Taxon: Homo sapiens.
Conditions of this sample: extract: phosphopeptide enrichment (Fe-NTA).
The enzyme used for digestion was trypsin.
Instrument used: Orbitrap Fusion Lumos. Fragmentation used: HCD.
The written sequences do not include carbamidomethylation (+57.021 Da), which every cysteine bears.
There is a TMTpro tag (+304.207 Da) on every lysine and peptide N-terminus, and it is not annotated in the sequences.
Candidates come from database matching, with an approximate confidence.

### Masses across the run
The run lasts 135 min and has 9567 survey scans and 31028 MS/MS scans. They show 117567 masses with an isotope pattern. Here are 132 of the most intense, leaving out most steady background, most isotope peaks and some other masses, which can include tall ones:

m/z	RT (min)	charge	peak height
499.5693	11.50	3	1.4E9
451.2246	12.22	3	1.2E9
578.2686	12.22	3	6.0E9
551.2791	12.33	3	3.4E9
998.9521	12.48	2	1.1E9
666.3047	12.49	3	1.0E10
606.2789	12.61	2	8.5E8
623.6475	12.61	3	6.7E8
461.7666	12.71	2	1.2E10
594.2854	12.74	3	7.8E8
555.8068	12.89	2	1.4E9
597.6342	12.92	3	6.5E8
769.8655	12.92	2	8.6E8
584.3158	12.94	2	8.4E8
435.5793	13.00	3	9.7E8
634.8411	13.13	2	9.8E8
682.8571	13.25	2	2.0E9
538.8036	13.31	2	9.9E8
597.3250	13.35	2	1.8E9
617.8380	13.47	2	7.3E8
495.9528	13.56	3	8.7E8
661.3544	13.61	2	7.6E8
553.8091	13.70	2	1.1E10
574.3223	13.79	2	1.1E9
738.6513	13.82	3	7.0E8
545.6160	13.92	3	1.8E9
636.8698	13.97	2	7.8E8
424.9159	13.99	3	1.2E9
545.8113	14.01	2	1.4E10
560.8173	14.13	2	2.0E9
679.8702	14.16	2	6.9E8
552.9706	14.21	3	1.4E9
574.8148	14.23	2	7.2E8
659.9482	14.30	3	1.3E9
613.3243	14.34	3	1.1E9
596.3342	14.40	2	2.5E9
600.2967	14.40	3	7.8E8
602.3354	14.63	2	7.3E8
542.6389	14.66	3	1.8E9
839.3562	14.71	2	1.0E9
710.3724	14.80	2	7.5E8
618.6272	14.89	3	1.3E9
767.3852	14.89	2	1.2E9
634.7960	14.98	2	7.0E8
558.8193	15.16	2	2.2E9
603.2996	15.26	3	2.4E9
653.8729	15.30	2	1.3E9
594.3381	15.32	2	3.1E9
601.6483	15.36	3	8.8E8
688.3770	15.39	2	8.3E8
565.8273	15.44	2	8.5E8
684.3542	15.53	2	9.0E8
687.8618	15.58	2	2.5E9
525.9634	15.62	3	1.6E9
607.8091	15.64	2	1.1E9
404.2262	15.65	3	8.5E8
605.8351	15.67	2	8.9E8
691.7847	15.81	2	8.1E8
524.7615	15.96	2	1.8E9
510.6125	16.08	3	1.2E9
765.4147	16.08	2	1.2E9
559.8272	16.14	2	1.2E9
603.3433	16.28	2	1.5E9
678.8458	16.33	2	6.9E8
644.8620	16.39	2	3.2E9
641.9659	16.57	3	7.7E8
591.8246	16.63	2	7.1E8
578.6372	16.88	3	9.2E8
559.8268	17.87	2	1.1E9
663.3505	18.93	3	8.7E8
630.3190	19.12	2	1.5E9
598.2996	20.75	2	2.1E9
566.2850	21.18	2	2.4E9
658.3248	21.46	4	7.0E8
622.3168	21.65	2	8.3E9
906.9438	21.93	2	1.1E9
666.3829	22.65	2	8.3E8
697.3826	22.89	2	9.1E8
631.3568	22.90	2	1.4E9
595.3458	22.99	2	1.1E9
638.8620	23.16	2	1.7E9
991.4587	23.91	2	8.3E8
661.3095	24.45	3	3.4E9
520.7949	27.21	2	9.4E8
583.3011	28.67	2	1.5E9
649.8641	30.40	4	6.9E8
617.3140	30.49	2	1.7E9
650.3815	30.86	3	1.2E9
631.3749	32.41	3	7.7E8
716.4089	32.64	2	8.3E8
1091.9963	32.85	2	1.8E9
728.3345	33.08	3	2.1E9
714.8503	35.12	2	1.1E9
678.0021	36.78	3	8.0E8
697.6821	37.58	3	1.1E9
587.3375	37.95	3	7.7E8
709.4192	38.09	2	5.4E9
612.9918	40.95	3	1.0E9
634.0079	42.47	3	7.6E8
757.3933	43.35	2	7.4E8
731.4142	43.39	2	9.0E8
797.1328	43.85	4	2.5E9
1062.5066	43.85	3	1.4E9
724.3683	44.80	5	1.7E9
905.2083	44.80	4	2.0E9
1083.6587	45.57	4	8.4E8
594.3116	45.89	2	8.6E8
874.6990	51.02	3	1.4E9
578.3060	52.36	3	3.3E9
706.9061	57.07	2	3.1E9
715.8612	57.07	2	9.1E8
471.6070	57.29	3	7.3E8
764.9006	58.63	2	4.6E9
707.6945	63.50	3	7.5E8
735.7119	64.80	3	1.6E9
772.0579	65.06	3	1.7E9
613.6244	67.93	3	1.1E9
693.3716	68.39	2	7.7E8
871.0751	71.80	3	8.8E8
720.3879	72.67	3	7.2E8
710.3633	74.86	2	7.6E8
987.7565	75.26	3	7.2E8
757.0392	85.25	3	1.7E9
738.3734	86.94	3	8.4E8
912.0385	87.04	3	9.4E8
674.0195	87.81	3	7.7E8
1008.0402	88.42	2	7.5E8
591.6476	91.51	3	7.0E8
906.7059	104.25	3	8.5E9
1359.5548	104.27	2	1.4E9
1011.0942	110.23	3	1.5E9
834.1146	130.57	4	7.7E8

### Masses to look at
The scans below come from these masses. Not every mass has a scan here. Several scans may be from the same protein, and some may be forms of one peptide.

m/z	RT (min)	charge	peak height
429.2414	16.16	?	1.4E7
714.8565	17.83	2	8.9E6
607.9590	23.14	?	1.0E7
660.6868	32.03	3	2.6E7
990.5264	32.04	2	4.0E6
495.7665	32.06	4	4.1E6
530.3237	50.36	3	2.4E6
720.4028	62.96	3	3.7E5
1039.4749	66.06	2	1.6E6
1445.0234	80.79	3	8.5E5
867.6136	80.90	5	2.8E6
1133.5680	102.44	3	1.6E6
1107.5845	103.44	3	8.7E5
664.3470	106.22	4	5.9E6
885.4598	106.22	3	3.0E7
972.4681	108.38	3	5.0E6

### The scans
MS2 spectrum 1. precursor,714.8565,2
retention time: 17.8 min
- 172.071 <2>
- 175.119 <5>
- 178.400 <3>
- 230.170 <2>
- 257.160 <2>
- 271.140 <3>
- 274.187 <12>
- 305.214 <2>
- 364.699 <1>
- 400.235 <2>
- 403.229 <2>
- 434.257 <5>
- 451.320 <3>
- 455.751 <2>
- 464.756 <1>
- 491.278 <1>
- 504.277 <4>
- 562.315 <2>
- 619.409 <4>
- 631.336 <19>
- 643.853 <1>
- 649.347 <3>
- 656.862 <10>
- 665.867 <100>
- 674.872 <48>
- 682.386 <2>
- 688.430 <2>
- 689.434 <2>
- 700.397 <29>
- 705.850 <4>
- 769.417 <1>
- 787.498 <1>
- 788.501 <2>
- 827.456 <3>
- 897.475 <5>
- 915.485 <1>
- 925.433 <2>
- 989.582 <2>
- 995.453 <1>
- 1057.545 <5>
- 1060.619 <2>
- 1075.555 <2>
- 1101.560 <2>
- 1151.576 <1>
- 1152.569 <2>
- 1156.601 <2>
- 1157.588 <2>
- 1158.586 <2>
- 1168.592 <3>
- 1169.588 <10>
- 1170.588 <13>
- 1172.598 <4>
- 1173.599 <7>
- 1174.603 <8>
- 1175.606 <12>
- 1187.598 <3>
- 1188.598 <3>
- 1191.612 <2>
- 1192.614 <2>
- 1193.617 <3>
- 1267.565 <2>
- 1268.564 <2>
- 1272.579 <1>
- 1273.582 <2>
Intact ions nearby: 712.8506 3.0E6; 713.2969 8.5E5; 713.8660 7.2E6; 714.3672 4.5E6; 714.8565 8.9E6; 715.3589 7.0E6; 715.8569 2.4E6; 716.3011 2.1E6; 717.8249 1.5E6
Best match: EGAS[Phospho]PVTEVR, 99%
From: Zinc finger and BTB domain-containing protein 21 (ZBTB21, Q9ULJ3)
Marked peaks:
* 175.12 = y1
* 257.16 = y2-NH3
* 274.19 = y2
* 305.21 = cleaved tag
* 403.23 = y3
* 434.26 = b1
* 491.28 = b2
* 504.28 = y4
* 562.32 = b3
* 631.34 = b4-H3PO4
* 665.87 = prec-H3PO4^2
* 682.39 = y6-H2O
* 700.40 = y6
* 705.85 = prec-H2O^2
* 769.42 = y7-H3PO4
* 827.46 = b6-H3PO4
* 897.48 = y9-H3PO4
* 925.43 = b6
* 995.45 = y9
* 1057.55 = b8-H3PO4

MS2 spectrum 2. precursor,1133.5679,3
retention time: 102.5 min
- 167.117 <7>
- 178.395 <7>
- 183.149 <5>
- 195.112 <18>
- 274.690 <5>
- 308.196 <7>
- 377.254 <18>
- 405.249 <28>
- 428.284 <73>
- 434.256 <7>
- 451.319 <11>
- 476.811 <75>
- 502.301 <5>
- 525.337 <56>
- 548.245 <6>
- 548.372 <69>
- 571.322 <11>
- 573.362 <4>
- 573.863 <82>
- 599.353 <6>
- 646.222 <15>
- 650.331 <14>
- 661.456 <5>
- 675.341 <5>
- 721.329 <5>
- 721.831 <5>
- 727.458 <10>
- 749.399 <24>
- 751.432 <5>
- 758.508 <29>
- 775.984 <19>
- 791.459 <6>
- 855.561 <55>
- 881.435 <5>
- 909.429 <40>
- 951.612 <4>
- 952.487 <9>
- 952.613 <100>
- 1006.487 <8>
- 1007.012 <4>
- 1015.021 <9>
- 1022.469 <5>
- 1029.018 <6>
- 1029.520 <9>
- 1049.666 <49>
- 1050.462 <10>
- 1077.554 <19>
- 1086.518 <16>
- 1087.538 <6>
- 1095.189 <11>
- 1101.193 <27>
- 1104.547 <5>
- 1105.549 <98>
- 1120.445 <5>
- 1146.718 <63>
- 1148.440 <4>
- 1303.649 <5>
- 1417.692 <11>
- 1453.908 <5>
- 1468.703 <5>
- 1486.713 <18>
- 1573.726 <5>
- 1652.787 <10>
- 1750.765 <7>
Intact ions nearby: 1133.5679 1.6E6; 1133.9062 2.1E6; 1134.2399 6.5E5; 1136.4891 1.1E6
Best match: ESEVCPVPTNS[Phospho]PS[Phospho]PPPLPPPPPLPK, 99%
From: Zinc finger and BTB domain-containing protein 21 (ZBTB21, Q9ULJ3)
Marked peaks:
* 167.12 = internal PP-CO
* 195.11 = internal PP
* 274.69 = y2^2
* 308.20 = internal PPL
* 405.25 = internal PPPL
* 428.28 = y5^2
* 434.26 = b1
* 451.32 = y1
* 476.81 = y6^2
* 502.30 = internal PPPLP
* 525.34 = y7^2
* 548.37 = y2
* 573.86 = y8^2
* 599.35 = internal PPPLPP
* 650.33 = b3
* 661.46 = y3
* 727.46 = y11^2
* 749.40 = b4
* 758.51 = y4
* 775.98 = y12^2
* 855.56 = y5
* 881.44 = a5
* 909.43 = b5
* 952.61 = y6
* 1006.49 = b6
* 1049.67 = y7
* 1077.55 = a7
* 1087.54 = b7-H2O
* 1105.55 = b7
* 1146.72 = y8
* 1303.65 = b9
* 1417.69 = b10
* 1453.91 = y11
* 1486.71 = b11-H3PO4
* 1750.77 = b13-H3PO4

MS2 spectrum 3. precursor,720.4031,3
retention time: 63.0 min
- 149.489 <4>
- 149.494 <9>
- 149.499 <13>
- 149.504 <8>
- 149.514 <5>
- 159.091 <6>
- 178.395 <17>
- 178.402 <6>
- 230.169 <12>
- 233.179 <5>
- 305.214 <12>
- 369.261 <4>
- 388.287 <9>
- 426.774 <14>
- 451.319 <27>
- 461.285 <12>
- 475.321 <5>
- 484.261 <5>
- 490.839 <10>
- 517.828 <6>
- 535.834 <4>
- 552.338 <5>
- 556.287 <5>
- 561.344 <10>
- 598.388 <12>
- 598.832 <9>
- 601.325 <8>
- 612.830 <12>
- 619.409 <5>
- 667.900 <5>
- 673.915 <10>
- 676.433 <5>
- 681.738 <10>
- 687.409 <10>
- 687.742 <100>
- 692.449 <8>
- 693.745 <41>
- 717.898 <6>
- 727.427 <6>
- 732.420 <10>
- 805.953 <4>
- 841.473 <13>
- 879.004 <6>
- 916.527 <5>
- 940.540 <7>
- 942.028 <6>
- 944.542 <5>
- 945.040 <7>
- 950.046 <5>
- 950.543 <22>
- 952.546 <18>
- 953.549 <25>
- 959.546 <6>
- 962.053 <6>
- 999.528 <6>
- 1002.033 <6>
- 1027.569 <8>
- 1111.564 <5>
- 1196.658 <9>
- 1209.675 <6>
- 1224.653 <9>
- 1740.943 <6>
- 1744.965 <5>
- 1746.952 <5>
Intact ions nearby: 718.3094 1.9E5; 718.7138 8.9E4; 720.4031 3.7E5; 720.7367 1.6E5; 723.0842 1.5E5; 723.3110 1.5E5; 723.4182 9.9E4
Best match: KDS[Phospho]LSVNEFK, 99%
From: Protein S100-A13 (S100A13, Q99584)
Marked peaks:
* 305.21 = cleaved tag
* 369.26 = b1^2
* 426.77 = b2^2
* 451.32 = y1
* 461.29 = b3-H3PO4^2
* 517.83 = b4-H3PO4^2
* 561.34 = b5-H3PO4^2
* 598.39 = y2
* 601.33 = b5-H2O^2
* 667.90 = b7-H3PO4^2
* 687.74 = prec-H3PO4^3
* 727.43 = y3
* 732.42 = b8-H3PO4^2
* 805.95 = b9-H3PO4^2
* 841.47 = y4
* 940.54 = y5
* 1027.57 = y6
* 1209.68 = y8-H3PO4

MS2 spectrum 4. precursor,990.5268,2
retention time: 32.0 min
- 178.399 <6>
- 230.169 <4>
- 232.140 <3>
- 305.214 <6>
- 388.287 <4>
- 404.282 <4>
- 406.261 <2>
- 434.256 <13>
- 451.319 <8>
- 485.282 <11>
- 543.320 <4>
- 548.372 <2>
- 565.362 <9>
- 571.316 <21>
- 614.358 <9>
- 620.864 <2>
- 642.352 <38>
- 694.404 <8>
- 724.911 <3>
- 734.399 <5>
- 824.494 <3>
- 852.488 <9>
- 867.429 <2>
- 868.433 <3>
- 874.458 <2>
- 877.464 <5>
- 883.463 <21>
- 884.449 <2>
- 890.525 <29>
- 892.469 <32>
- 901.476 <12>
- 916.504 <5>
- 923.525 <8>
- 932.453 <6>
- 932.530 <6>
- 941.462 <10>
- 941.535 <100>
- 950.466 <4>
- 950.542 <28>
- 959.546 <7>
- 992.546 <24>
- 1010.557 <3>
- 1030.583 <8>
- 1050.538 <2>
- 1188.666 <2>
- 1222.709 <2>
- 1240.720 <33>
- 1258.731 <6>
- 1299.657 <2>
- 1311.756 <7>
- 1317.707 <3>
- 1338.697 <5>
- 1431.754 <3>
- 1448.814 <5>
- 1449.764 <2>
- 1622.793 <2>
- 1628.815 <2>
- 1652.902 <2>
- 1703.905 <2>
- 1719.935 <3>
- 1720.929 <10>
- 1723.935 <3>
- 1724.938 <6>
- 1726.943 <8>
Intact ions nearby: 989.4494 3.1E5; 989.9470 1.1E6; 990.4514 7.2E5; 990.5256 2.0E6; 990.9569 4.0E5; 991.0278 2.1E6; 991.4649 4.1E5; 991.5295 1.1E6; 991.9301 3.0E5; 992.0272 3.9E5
Best match: EHAPLAS[Phospho]PVENK, 99%
From: Zinc finger and BTB domain-containing protein 21 (ZBTB21, Q9ULJ3)
Marked peaks:
* 305.21 = cleaved tag
* 406.26 = a1
* 434.26 = b1
* 451.32 = y1
* 543.32 = a2
* 565.36 = y2
* 571.32 = b2
* 614.36 = a3
* 620.86 = y9-H3PO4^2
* 642.35 = b3
* 694.40 = y3
* 724.91 = y11-H3PO4^2
* 824.49 = a5
* 852.49 = b5
* 890.53 = y5
* 923.53 = b6
* 941.54 = prec-H3PO4^2
* 959.55 = y6-H3PO4
* 992.55 = b7-H3PO4
* 1030.58 = y7-H3PO4
* 1188.67 = b9-H3PO4
* 1240.72 = y9-H3PO4
* 1311.76 = y10-H3PO4
* 1317.71 = b10-H3PO4
* 1338.70 = y9
* 1431.75 = b11-H3PO4
* 1448.81 = y11-H3PO4

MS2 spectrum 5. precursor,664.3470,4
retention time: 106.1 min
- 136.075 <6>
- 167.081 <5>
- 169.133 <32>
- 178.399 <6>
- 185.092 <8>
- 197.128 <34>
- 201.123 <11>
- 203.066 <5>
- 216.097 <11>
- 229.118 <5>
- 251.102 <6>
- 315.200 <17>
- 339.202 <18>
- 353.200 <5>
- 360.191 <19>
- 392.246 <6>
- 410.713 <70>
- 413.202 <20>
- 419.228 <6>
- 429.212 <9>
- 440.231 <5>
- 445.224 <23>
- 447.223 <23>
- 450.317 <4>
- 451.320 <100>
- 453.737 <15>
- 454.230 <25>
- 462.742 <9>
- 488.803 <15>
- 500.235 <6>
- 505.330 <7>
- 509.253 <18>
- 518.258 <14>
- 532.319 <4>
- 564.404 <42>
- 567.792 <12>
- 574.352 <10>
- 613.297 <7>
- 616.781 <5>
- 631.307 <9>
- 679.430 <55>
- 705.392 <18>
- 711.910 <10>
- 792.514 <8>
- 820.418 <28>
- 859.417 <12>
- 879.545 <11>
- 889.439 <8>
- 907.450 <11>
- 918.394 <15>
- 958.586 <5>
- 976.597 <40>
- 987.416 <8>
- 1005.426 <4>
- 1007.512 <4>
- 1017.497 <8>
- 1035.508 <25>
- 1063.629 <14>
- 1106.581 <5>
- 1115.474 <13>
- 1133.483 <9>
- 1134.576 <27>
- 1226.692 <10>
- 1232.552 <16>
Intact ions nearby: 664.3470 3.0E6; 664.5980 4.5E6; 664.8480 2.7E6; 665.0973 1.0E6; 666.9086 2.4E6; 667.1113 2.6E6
Best match: SLS[Phospho]MDSQVPVYSPSIDLK, 99%
From: Zinc finger and BTB domain-containing protein 21 (ZBTB21, Q9ULJ3)
Marked peaks:
* 136.08 = Imm-Y
* 167.08 = internal SP-H2O
* 169.13 = internal VP-CO
* 185.09 = internal SP
* 197.13 = internal VP
* 201.12 = internal SI
* 203.07 = internal DS
* 216.10 = internal SQ
* 229.12 = internal ID
* 251.10 = internal YS
* 360.19 = internal PVY
* 392.25 = b1
* 413.20 = internal PSID
* 447.22 = internal PVYS
* 451.32 = y1
* 488.80 = y6^2
* 505.33 = b2
* 532.32 = y7^2
* 564.40 = y2
* 574.35 = b3-H3PO4
* 631.31 = internal PVYSPS
* 679.43 = y3
* 705.39 = b4-H3PO4
* 711.91 = y10^2
* 792.51 = y4
* 820.42 = b5-H3PO4
* 879.55 = y5
* 907.45 = b6-H3PO4
* 918.39 = b5
* 958.59 = y6-H2O
* 976.60 = y6
* 987.42 = b6-H2O
* 1005.43 = b6
* 1035.51 = b7-H3PO4
* 1063.63 = y7
* 1115.47 = b7-H2O
* 1133.48 = b7
* 1134.58 = b8-H3PO4
* 1226.69 = y8
* 1232.55 = b8

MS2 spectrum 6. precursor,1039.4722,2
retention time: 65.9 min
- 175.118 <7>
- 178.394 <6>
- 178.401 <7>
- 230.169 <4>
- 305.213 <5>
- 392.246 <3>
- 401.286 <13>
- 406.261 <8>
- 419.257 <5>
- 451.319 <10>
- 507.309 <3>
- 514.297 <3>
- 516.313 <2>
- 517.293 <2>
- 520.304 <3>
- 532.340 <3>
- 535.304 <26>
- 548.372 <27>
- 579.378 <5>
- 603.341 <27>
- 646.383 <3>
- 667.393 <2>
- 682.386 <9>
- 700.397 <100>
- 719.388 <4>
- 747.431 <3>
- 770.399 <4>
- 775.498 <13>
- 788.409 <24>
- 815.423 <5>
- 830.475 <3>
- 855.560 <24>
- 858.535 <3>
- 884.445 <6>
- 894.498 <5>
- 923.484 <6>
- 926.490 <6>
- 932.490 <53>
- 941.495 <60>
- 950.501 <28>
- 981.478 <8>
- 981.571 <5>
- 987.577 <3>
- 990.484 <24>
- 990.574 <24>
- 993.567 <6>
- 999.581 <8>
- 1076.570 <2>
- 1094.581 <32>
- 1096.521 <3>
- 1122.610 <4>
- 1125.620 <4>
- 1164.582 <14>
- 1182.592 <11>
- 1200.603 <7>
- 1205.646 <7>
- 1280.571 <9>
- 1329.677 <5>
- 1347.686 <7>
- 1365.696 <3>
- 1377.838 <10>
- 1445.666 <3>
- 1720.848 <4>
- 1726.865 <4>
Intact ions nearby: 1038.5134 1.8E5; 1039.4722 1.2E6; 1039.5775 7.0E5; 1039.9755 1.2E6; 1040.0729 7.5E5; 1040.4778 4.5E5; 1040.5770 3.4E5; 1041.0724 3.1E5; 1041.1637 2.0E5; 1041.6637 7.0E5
Best match: TEPSS[Phospho]PLS[Phospho]DPSDIIR, 98%
From: Zinc finger and BTB domain-containing protein 21 (ZBTB21, Q9ULJ3)
Marked peaks:
* 175.12 = y1
* 305.21 = cleaved tag
* 401.29 = y3
* 406.26 = b1
* 507.31 = a2
* 516.31 = y4
* 517.29 = b2-H2O
* 535.30 = b2
* 603.34 = y5
* 682.39 = y6-H2O
* 700.40 = y6
* 719.39 = b4
* 788.41 = b5-H3PO4
* 815.42 = y7
* 884.45 = y8-H3PO4
* 990.48 = prec-H3PO4^2
* 1094.58 = y10-H3PO4
* 1096.52 = b7
* 1280.57 = b9-H3PO4
* 1445.67 = y13-H3PO4

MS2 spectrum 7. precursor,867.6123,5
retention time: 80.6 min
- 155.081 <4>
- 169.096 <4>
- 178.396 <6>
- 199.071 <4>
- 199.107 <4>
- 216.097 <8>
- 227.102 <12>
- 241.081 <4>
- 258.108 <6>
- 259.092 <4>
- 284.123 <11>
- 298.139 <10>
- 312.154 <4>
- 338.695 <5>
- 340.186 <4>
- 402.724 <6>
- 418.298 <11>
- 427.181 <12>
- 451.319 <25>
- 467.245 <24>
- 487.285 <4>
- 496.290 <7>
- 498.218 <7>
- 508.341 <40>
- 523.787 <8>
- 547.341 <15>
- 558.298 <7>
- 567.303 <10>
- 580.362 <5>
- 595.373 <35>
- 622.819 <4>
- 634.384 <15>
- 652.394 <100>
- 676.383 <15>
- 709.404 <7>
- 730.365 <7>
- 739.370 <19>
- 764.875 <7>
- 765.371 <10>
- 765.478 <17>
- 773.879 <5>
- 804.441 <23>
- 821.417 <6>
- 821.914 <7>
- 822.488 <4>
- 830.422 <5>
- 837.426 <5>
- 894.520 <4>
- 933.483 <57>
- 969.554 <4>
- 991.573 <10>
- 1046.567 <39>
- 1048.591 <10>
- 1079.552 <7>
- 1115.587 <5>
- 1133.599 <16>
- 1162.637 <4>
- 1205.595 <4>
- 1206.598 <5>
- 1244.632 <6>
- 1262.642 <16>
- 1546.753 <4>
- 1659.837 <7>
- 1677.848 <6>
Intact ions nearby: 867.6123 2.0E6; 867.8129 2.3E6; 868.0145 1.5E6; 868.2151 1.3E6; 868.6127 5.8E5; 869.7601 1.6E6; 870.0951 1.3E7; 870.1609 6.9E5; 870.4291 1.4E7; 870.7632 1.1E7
Best match: IEEQELSENTS[Phospho]LPAEEAN[Deamidated]GSLSEEEANGPELGSGK, 25%; IEEQELSENTS[Phospho]LPAEEANGSLSEEEANGPELGSGK picked at isotope +1, 25%; IEEQELSENT[Phospho]SLPAEEANGSLSEEEANGPELGSGK picked at isotope +1, 20%; IEEQELSENTSLPAEEANGS[Phospho]LSEEEANGPELGSGK picked at isotope +1, 5%
From: Telomerase Cajal body protein 1 (WRAP53, Q9BUR4), if the peptide is right
Marked peaks (first sequence):
* 155.08 = internal GP
* 169.10 = internal PA
* 199.11 = internal PE-CO
* 216.10 = internal NT
* 227.10 = internal PE
* 241.08 = internal EE-H2O
* 258.11 = internal EQ
* 259.09 = internal EE
* 284.12 = internal GPE
* 298.14 = internal PAE
* 340.19 = internal PEL
* 418.30 = b1
* 427.18 = internal PAEE
* 451.32 = y1
* 487.29 = y7-H2O^2
* 496.29 = y7^2
* 498.22 = internal PAEEA
* 508.34 = y2
* 547.34 = b2
* 595.37 = y3
* 634.38 = y4-H2O
* 652.39 = y4
* 676.38 = b3
* 765.48 = y5
* 804.44 = b4
* 894.52 = y6
* 933.48 = b5
* 991.57 = y7
* 1046.57 = b6
* 1048.59 = y8
* 1115.59 = b7-H2O
* 1133.60 = b7
* 1162.64 = y9
* 1244.63 = b8-H2O
* 1262.64 = b8
* 1546.75 = b11-H3PO4
* 1659.84 = b12-H3PO4

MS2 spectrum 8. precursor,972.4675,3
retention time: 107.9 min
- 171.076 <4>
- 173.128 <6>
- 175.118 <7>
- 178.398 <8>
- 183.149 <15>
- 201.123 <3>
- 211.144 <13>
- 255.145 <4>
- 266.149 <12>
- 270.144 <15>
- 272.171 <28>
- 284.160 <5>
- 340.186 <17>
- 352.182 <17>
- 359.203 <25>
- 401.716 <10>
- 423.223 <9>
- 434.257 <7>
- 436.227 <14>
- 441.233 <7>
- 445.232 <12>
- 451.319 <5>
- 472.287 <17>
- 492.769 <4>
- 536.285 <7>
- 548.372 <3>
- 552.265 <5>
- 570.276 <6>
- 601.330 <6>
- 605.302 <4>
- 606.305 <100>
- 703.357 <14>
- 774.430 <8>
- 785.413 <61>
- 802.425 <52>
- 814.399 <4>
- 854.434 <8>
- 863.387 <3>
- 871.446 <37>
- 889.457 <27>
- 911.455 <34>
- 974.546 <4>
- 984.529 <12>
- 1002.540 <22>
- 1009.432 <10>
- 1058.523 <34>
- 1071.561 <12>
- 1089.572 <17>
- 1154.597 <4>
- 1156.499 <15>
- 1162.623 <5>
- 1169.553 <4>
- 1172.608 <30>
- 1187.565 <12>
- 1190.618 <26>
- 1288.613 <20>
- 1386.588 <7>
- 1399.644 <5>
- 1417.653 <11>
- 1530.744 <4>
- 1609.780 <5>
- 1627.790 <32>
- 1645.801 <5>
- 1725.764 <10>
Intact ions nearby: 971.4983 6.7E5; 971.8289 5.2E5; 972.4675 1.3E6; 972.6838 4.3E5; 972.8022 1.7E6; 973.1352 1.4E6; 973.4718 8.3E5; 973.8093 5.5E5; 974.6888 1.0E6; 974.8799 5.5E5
Best match: EGDPVSLSTPLETEFGS[Phospho]PSELSPR, 99%
From: Telomerase Cajal body protein 1 (WRAP53, Q9BUR4)
Marked peaks:
* 173.13 = internal SL-CO
* 175.12 = y1
* 183.15 = internal PL-CO
* 201.12 = internal SL
* 211.14 = internal PL
* 255.15 = y2-NH3
* 266.15 = internal PVS-H2O
* 272.17 = y2
* 284.16 = internal PVS
* 340.19 = internal PLE
* 359.20 = y3
* 434.26 = b1
* 441.23 = internal TPLE
* 472.29 = y4
* 570.28 = internal PLETE
* 601.33 = y5
* 606.31 = b3
* 703.36 = b4
* 774.43 = a5
* 785.41 = y7
* 802.43 = b5
* 814.40 = y15-H3PO4^2
* 854.43 = y8-H3PO4
* 863.39 = y15^2
* 871.45 = b6-H2O
* 889.46 = b6
* 911.46 = y9-H3PO4
* 974.55 = a7
* 984.53 = b7-H2O
* 1002.54 = b7
* 1009.43 = y9
* 1058.52 = y10-H3PO4
* 1071.56 = b8-H2O
* 1089.57 = b8
* 1156.50 = y10
* 1162.62 = a9
* 1172.61 = b9-H2O
* 1187.57 = y11-H3PO4
* 1190.62 = b9
* 1288.61 = y12-H3PO4
* 1386.59 = y12
* 1417.65 = y13-H3PO4
* 1530.74 = y14-H3PO4
* 1627.79 = y15-H3PO4
* 1725.76 = y15

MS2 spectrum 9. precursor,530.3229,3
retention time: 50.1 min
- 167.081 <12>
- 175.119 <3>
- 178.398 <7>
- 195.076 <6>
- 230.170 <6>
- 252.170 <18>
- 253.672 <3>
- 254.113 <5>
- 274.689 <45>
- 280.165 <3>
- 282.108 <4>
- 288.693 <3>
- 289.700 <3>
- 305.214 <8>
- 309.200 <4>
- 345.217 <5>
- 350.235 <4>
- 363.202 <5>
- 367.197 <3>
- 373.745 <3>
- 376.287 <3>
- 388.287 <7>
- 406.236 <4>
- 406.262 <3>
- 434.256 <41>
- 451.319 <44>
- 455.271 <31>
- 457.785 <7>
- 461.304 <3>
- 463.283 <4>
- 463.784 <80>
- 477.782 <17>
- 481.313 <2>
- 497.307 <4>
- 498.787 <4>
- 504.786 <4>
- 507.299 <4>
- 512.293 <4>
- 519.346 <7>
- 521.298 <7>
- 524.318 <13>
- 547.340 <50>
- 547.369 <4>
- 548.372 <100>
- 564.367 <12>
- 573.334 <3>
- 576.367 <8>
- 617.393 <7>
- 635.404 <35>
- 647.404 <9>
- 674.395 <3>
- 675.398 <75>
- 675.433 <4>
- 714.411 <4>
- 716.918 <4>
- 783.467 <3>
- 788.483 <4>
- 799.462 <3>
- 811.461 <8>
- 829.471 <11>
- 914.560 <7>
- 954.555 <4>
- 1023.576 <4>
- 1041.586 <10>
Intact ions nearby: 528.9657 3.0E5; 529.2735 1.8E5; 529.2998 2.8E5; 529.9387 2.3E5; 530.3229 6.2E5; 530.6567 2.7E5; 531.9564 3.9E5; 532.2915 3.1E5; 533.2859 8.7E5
Best match: ASLSPPPSPK, 75%
Marked peaks:
* 274.69 = y2^2
* 305.21 = cleaved tag
* 309.20 = y3-H2O^2
* 451.32 = y1
* 455.27 = y6-NH3^2
* 463.28 = b2
* 463.78 = y6^2
* 498.79 = y7-NH3^2
* 507.30 = y7^2
* 524.32 = prec-H2O^3
* 548.37 = y2
* 576.37 = b3
* 617.39 = y3-H2O
* 635.40 = y3
* 954.56 = b7
* 1023.58 = b8-H2O
* 1041.59 = b8

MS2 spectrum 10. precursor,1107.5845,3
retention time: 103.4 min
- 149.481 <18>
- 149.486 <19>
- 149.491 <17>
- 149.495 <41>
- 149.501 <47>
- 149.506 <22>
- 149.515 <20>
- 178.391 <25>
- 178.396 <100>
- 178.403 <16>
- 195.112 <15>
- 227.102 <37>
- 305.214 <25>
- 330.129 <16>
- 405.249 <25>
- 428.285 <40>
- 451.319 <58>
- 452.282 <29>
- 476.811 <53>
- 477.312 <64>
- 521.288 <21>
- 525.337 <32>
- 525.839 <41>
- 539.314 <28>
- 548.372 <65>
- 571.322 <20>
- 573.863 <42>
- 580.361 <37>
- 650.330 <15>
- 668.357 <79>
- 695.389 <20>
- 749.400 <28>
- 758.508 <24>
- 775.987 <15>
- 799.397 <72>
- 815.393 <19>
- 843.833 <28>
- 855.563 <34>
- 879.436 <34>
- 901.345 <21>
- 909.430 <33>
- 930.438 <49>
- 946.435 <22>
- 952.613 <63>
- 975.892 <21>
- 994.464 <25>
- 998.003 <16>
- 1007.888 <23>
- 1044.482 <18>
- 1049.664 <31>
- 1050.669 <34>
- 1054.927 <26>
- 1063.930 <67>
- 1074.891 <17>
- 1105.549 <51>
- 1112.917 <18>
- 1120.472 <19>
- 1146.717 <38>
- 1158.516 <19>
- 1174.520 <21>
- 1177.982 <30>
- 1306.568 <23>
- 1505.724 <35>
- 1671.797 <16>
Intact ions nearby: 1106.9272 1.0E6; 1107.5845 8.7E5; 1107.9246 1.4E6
Best match: ESEVCPVPTNS[Phospho]PSPPPLPPPPPLPK picked at isotope +2, 55%; ESEVCPVPTNSPS[Phospho]PPPLPPPPPLPK picked at isotope +2, 35%; ESEVCPVPT[Phospho]NSPSPPPLPPPPPLPK picked at isotope +2, 5%
The site of the modification is ambiguous.
From: Zinc finger and BTB domain-containing protein 21 (ZBTB21, Q9ULJ3)
Marked peaks (first sequence):
* 305.21 = cleaved tag
* 405.25 = internal PPPL
* 428.29 = y5^2
* 451.32 = y1
* 476.81 = y6^2
* 477.31 = y6^2 isotope
* 521.29 = b2
* 525.34 = y7^2
* 525.84 = y7^2 isotope
* 548.37 = y2
* 573.86 = y8^2
* 650.33 = b3
* 749.40 = b4
* 758.51 = y4
* 775.99 = y12^2
* 855.56 = y5
* 909.43 = b5
* 952.61 = y6
* 1049.66 = y7
* 1050.67 = y7 isotope
* 1105.55 = b7
* 1146.72 = y8

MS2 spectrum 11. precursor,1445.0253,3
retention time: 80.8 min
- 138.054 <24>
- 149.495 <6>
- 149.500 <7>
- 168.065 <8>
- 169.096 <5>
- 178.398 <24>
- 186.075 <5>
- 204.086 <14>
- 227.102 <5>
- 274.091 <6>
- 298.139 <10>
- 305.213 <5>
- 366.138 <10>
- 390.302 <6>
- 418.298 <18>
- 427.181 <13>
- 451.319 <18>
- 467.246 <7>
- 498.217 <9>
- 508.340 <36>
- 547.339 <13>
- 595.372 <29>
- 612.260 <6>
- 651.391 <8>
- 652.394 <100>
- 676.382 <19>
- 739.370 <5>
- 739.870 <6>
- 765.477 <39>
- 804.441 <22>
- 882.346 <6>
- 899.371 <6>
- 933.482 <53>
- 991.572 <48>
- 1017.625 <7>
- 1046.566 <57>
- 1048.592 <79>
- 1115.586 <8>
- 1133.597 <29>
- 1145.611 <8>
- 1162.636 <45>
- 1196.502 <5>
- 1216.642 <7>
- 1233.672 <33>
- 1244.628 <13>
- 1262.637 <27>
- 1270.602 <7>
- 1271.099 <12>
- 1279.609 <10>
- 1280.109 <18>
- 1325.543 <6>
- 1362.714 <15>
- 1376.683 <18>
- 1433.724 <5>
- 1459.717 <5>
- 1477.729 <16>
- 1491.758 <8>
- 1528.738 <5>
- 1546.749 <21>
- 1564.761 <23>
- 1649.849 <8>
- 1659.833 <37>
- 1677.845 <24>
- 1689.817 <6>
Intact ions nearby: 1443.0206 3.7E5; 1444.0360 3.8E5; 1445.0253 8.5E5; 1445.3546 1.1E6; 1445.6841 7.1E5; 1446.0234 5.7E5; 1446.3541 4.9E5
Best match: IEEQELSENTSLPAEEANGSLS[Phospho]EEEANGPELGSGK, 65%; IEEQELSENTSLPAEEANGS[Phospho]LSEEEANGPELGSGK, 25%
The site of the modification is ambiguous.
From: Telomerase Cajal body protein 1 (WRAP53, Q9BUR4)
Marked peaks (first sequence):
* 169.10 = internal PA
* 227.10 = internal PE
* 298.14 = internal PAE
* 305.21 = cleaved tag
* 390.30 = a1
* 418.30 = b1
* 427.18 = internal PAEE
* 451.32 = y1
* 498.22 = internal PAEEA
* 508.34 = y2
* 547.34 = b2
* 595.37 = y3
* 612.26 = internal PAEEAN
* 652.39 = y4
* 676.38 = b3
* 765.48 = y5
* 804.44 = b4
* 933.48 = b5
* 991.57 = y7
* 1046.57 = b6
* 1048.59 = y8
* 1115.59 = b7-H2O
* 1133.60 = b7
* 1145.61 = y9-NH3
* 1162.64 = y9
* 1216.64 = y10-NH3
* 1233.67 = y10
* 1244.63 = b8-H2O
* 1262.64 = b8
* 1279.61 = y23-H3PO4^2
* 1280.11 = y23-H3PO4^2 isotope
* 1362.71 = y11
* 1376.68 = b9
* 1459.72 = b10-H2O
* 1477.73 = b10
* 1491.76 = y12
* 1546.75 = b11-H2O
* 1564.76 = b11
* 1649.85 = a12
* 1659.83 = b12-H2O
* 1677.85 = b12
* 1689.82 = y14-H3PO4

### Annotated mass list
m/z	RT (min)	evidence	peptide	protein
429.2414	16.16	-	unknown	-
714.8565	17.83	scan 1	EGAS[Phospho]PVTEVR	ZBTB21
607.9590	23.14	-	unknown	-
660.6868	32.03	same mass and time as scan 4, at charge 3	EHAPLAS[Phospho]PVENK	ZBTB21
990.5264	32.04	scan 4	EHAPLAS[Phospho]PVENK	ZBTB21
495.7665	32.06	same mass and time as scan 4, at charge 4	EHAPLAS[Phospho]PVENK	ZBTB21
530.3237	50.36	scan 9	ASLSPPPSPK (uncertain)	-
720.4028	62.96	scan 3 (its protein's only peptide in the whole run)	KDS[Phospho]LSVNEFK	S100A13 (rests on one peptide)
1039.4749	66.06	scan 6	TEPSS[Phospho]PLS[Phospho]DPSDIIR	ZBTB21
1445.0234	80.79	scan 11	IEEQELSENTSLPAEEANGSLS[Phospho]EEEANGPELGSGK (site uncertain)	WRAP53
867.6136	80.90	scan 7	IEEQELSENTS[Phospho]LPAEEAN[Deamidated]GSLSEEEANGPELGSGK (only a guess)	WRAP53, if the peptide is right
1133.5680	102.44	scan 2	ESEVCPVPTNS[Phospho]PS[Phospho]PPPLPPPPPLPK	ZBTB21
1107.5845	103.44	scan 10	ESEVCPVPTNS[Phospho]PSPPPLPPPPPLPK picked at isotope +2 (site uncertain)	ZBTB21
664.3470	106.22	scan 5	SLS[Phospho]MDSQVPVYSPSIDLK	ZBTB21
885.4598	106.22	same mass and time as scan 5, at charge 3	SLS[Phospho]MDSQVPVYSPSIDLK	ZBTB21
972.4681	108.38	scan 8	EGDPVSLSTPLETEFGS[Phospho]PSELSPR	WRAP53

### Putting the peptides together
- Scans 1, 2, 4, 5, 6 and 10: 5 peptides of Zinc finger and BTB domain-containing protein 21 (ZBTB21, Q9ULJ3). These scans cover residues 343-360, 419-428, 431-445, 708-719 and 971-995 of its 1066 residues.
- Scans 8 and 11: 2 peptides of Telomerase Cajal body protein 1 (WRAP53, Q9BUR4). These scans cover residues 69-127 of its 548 residues. Scan 7 may belong here too.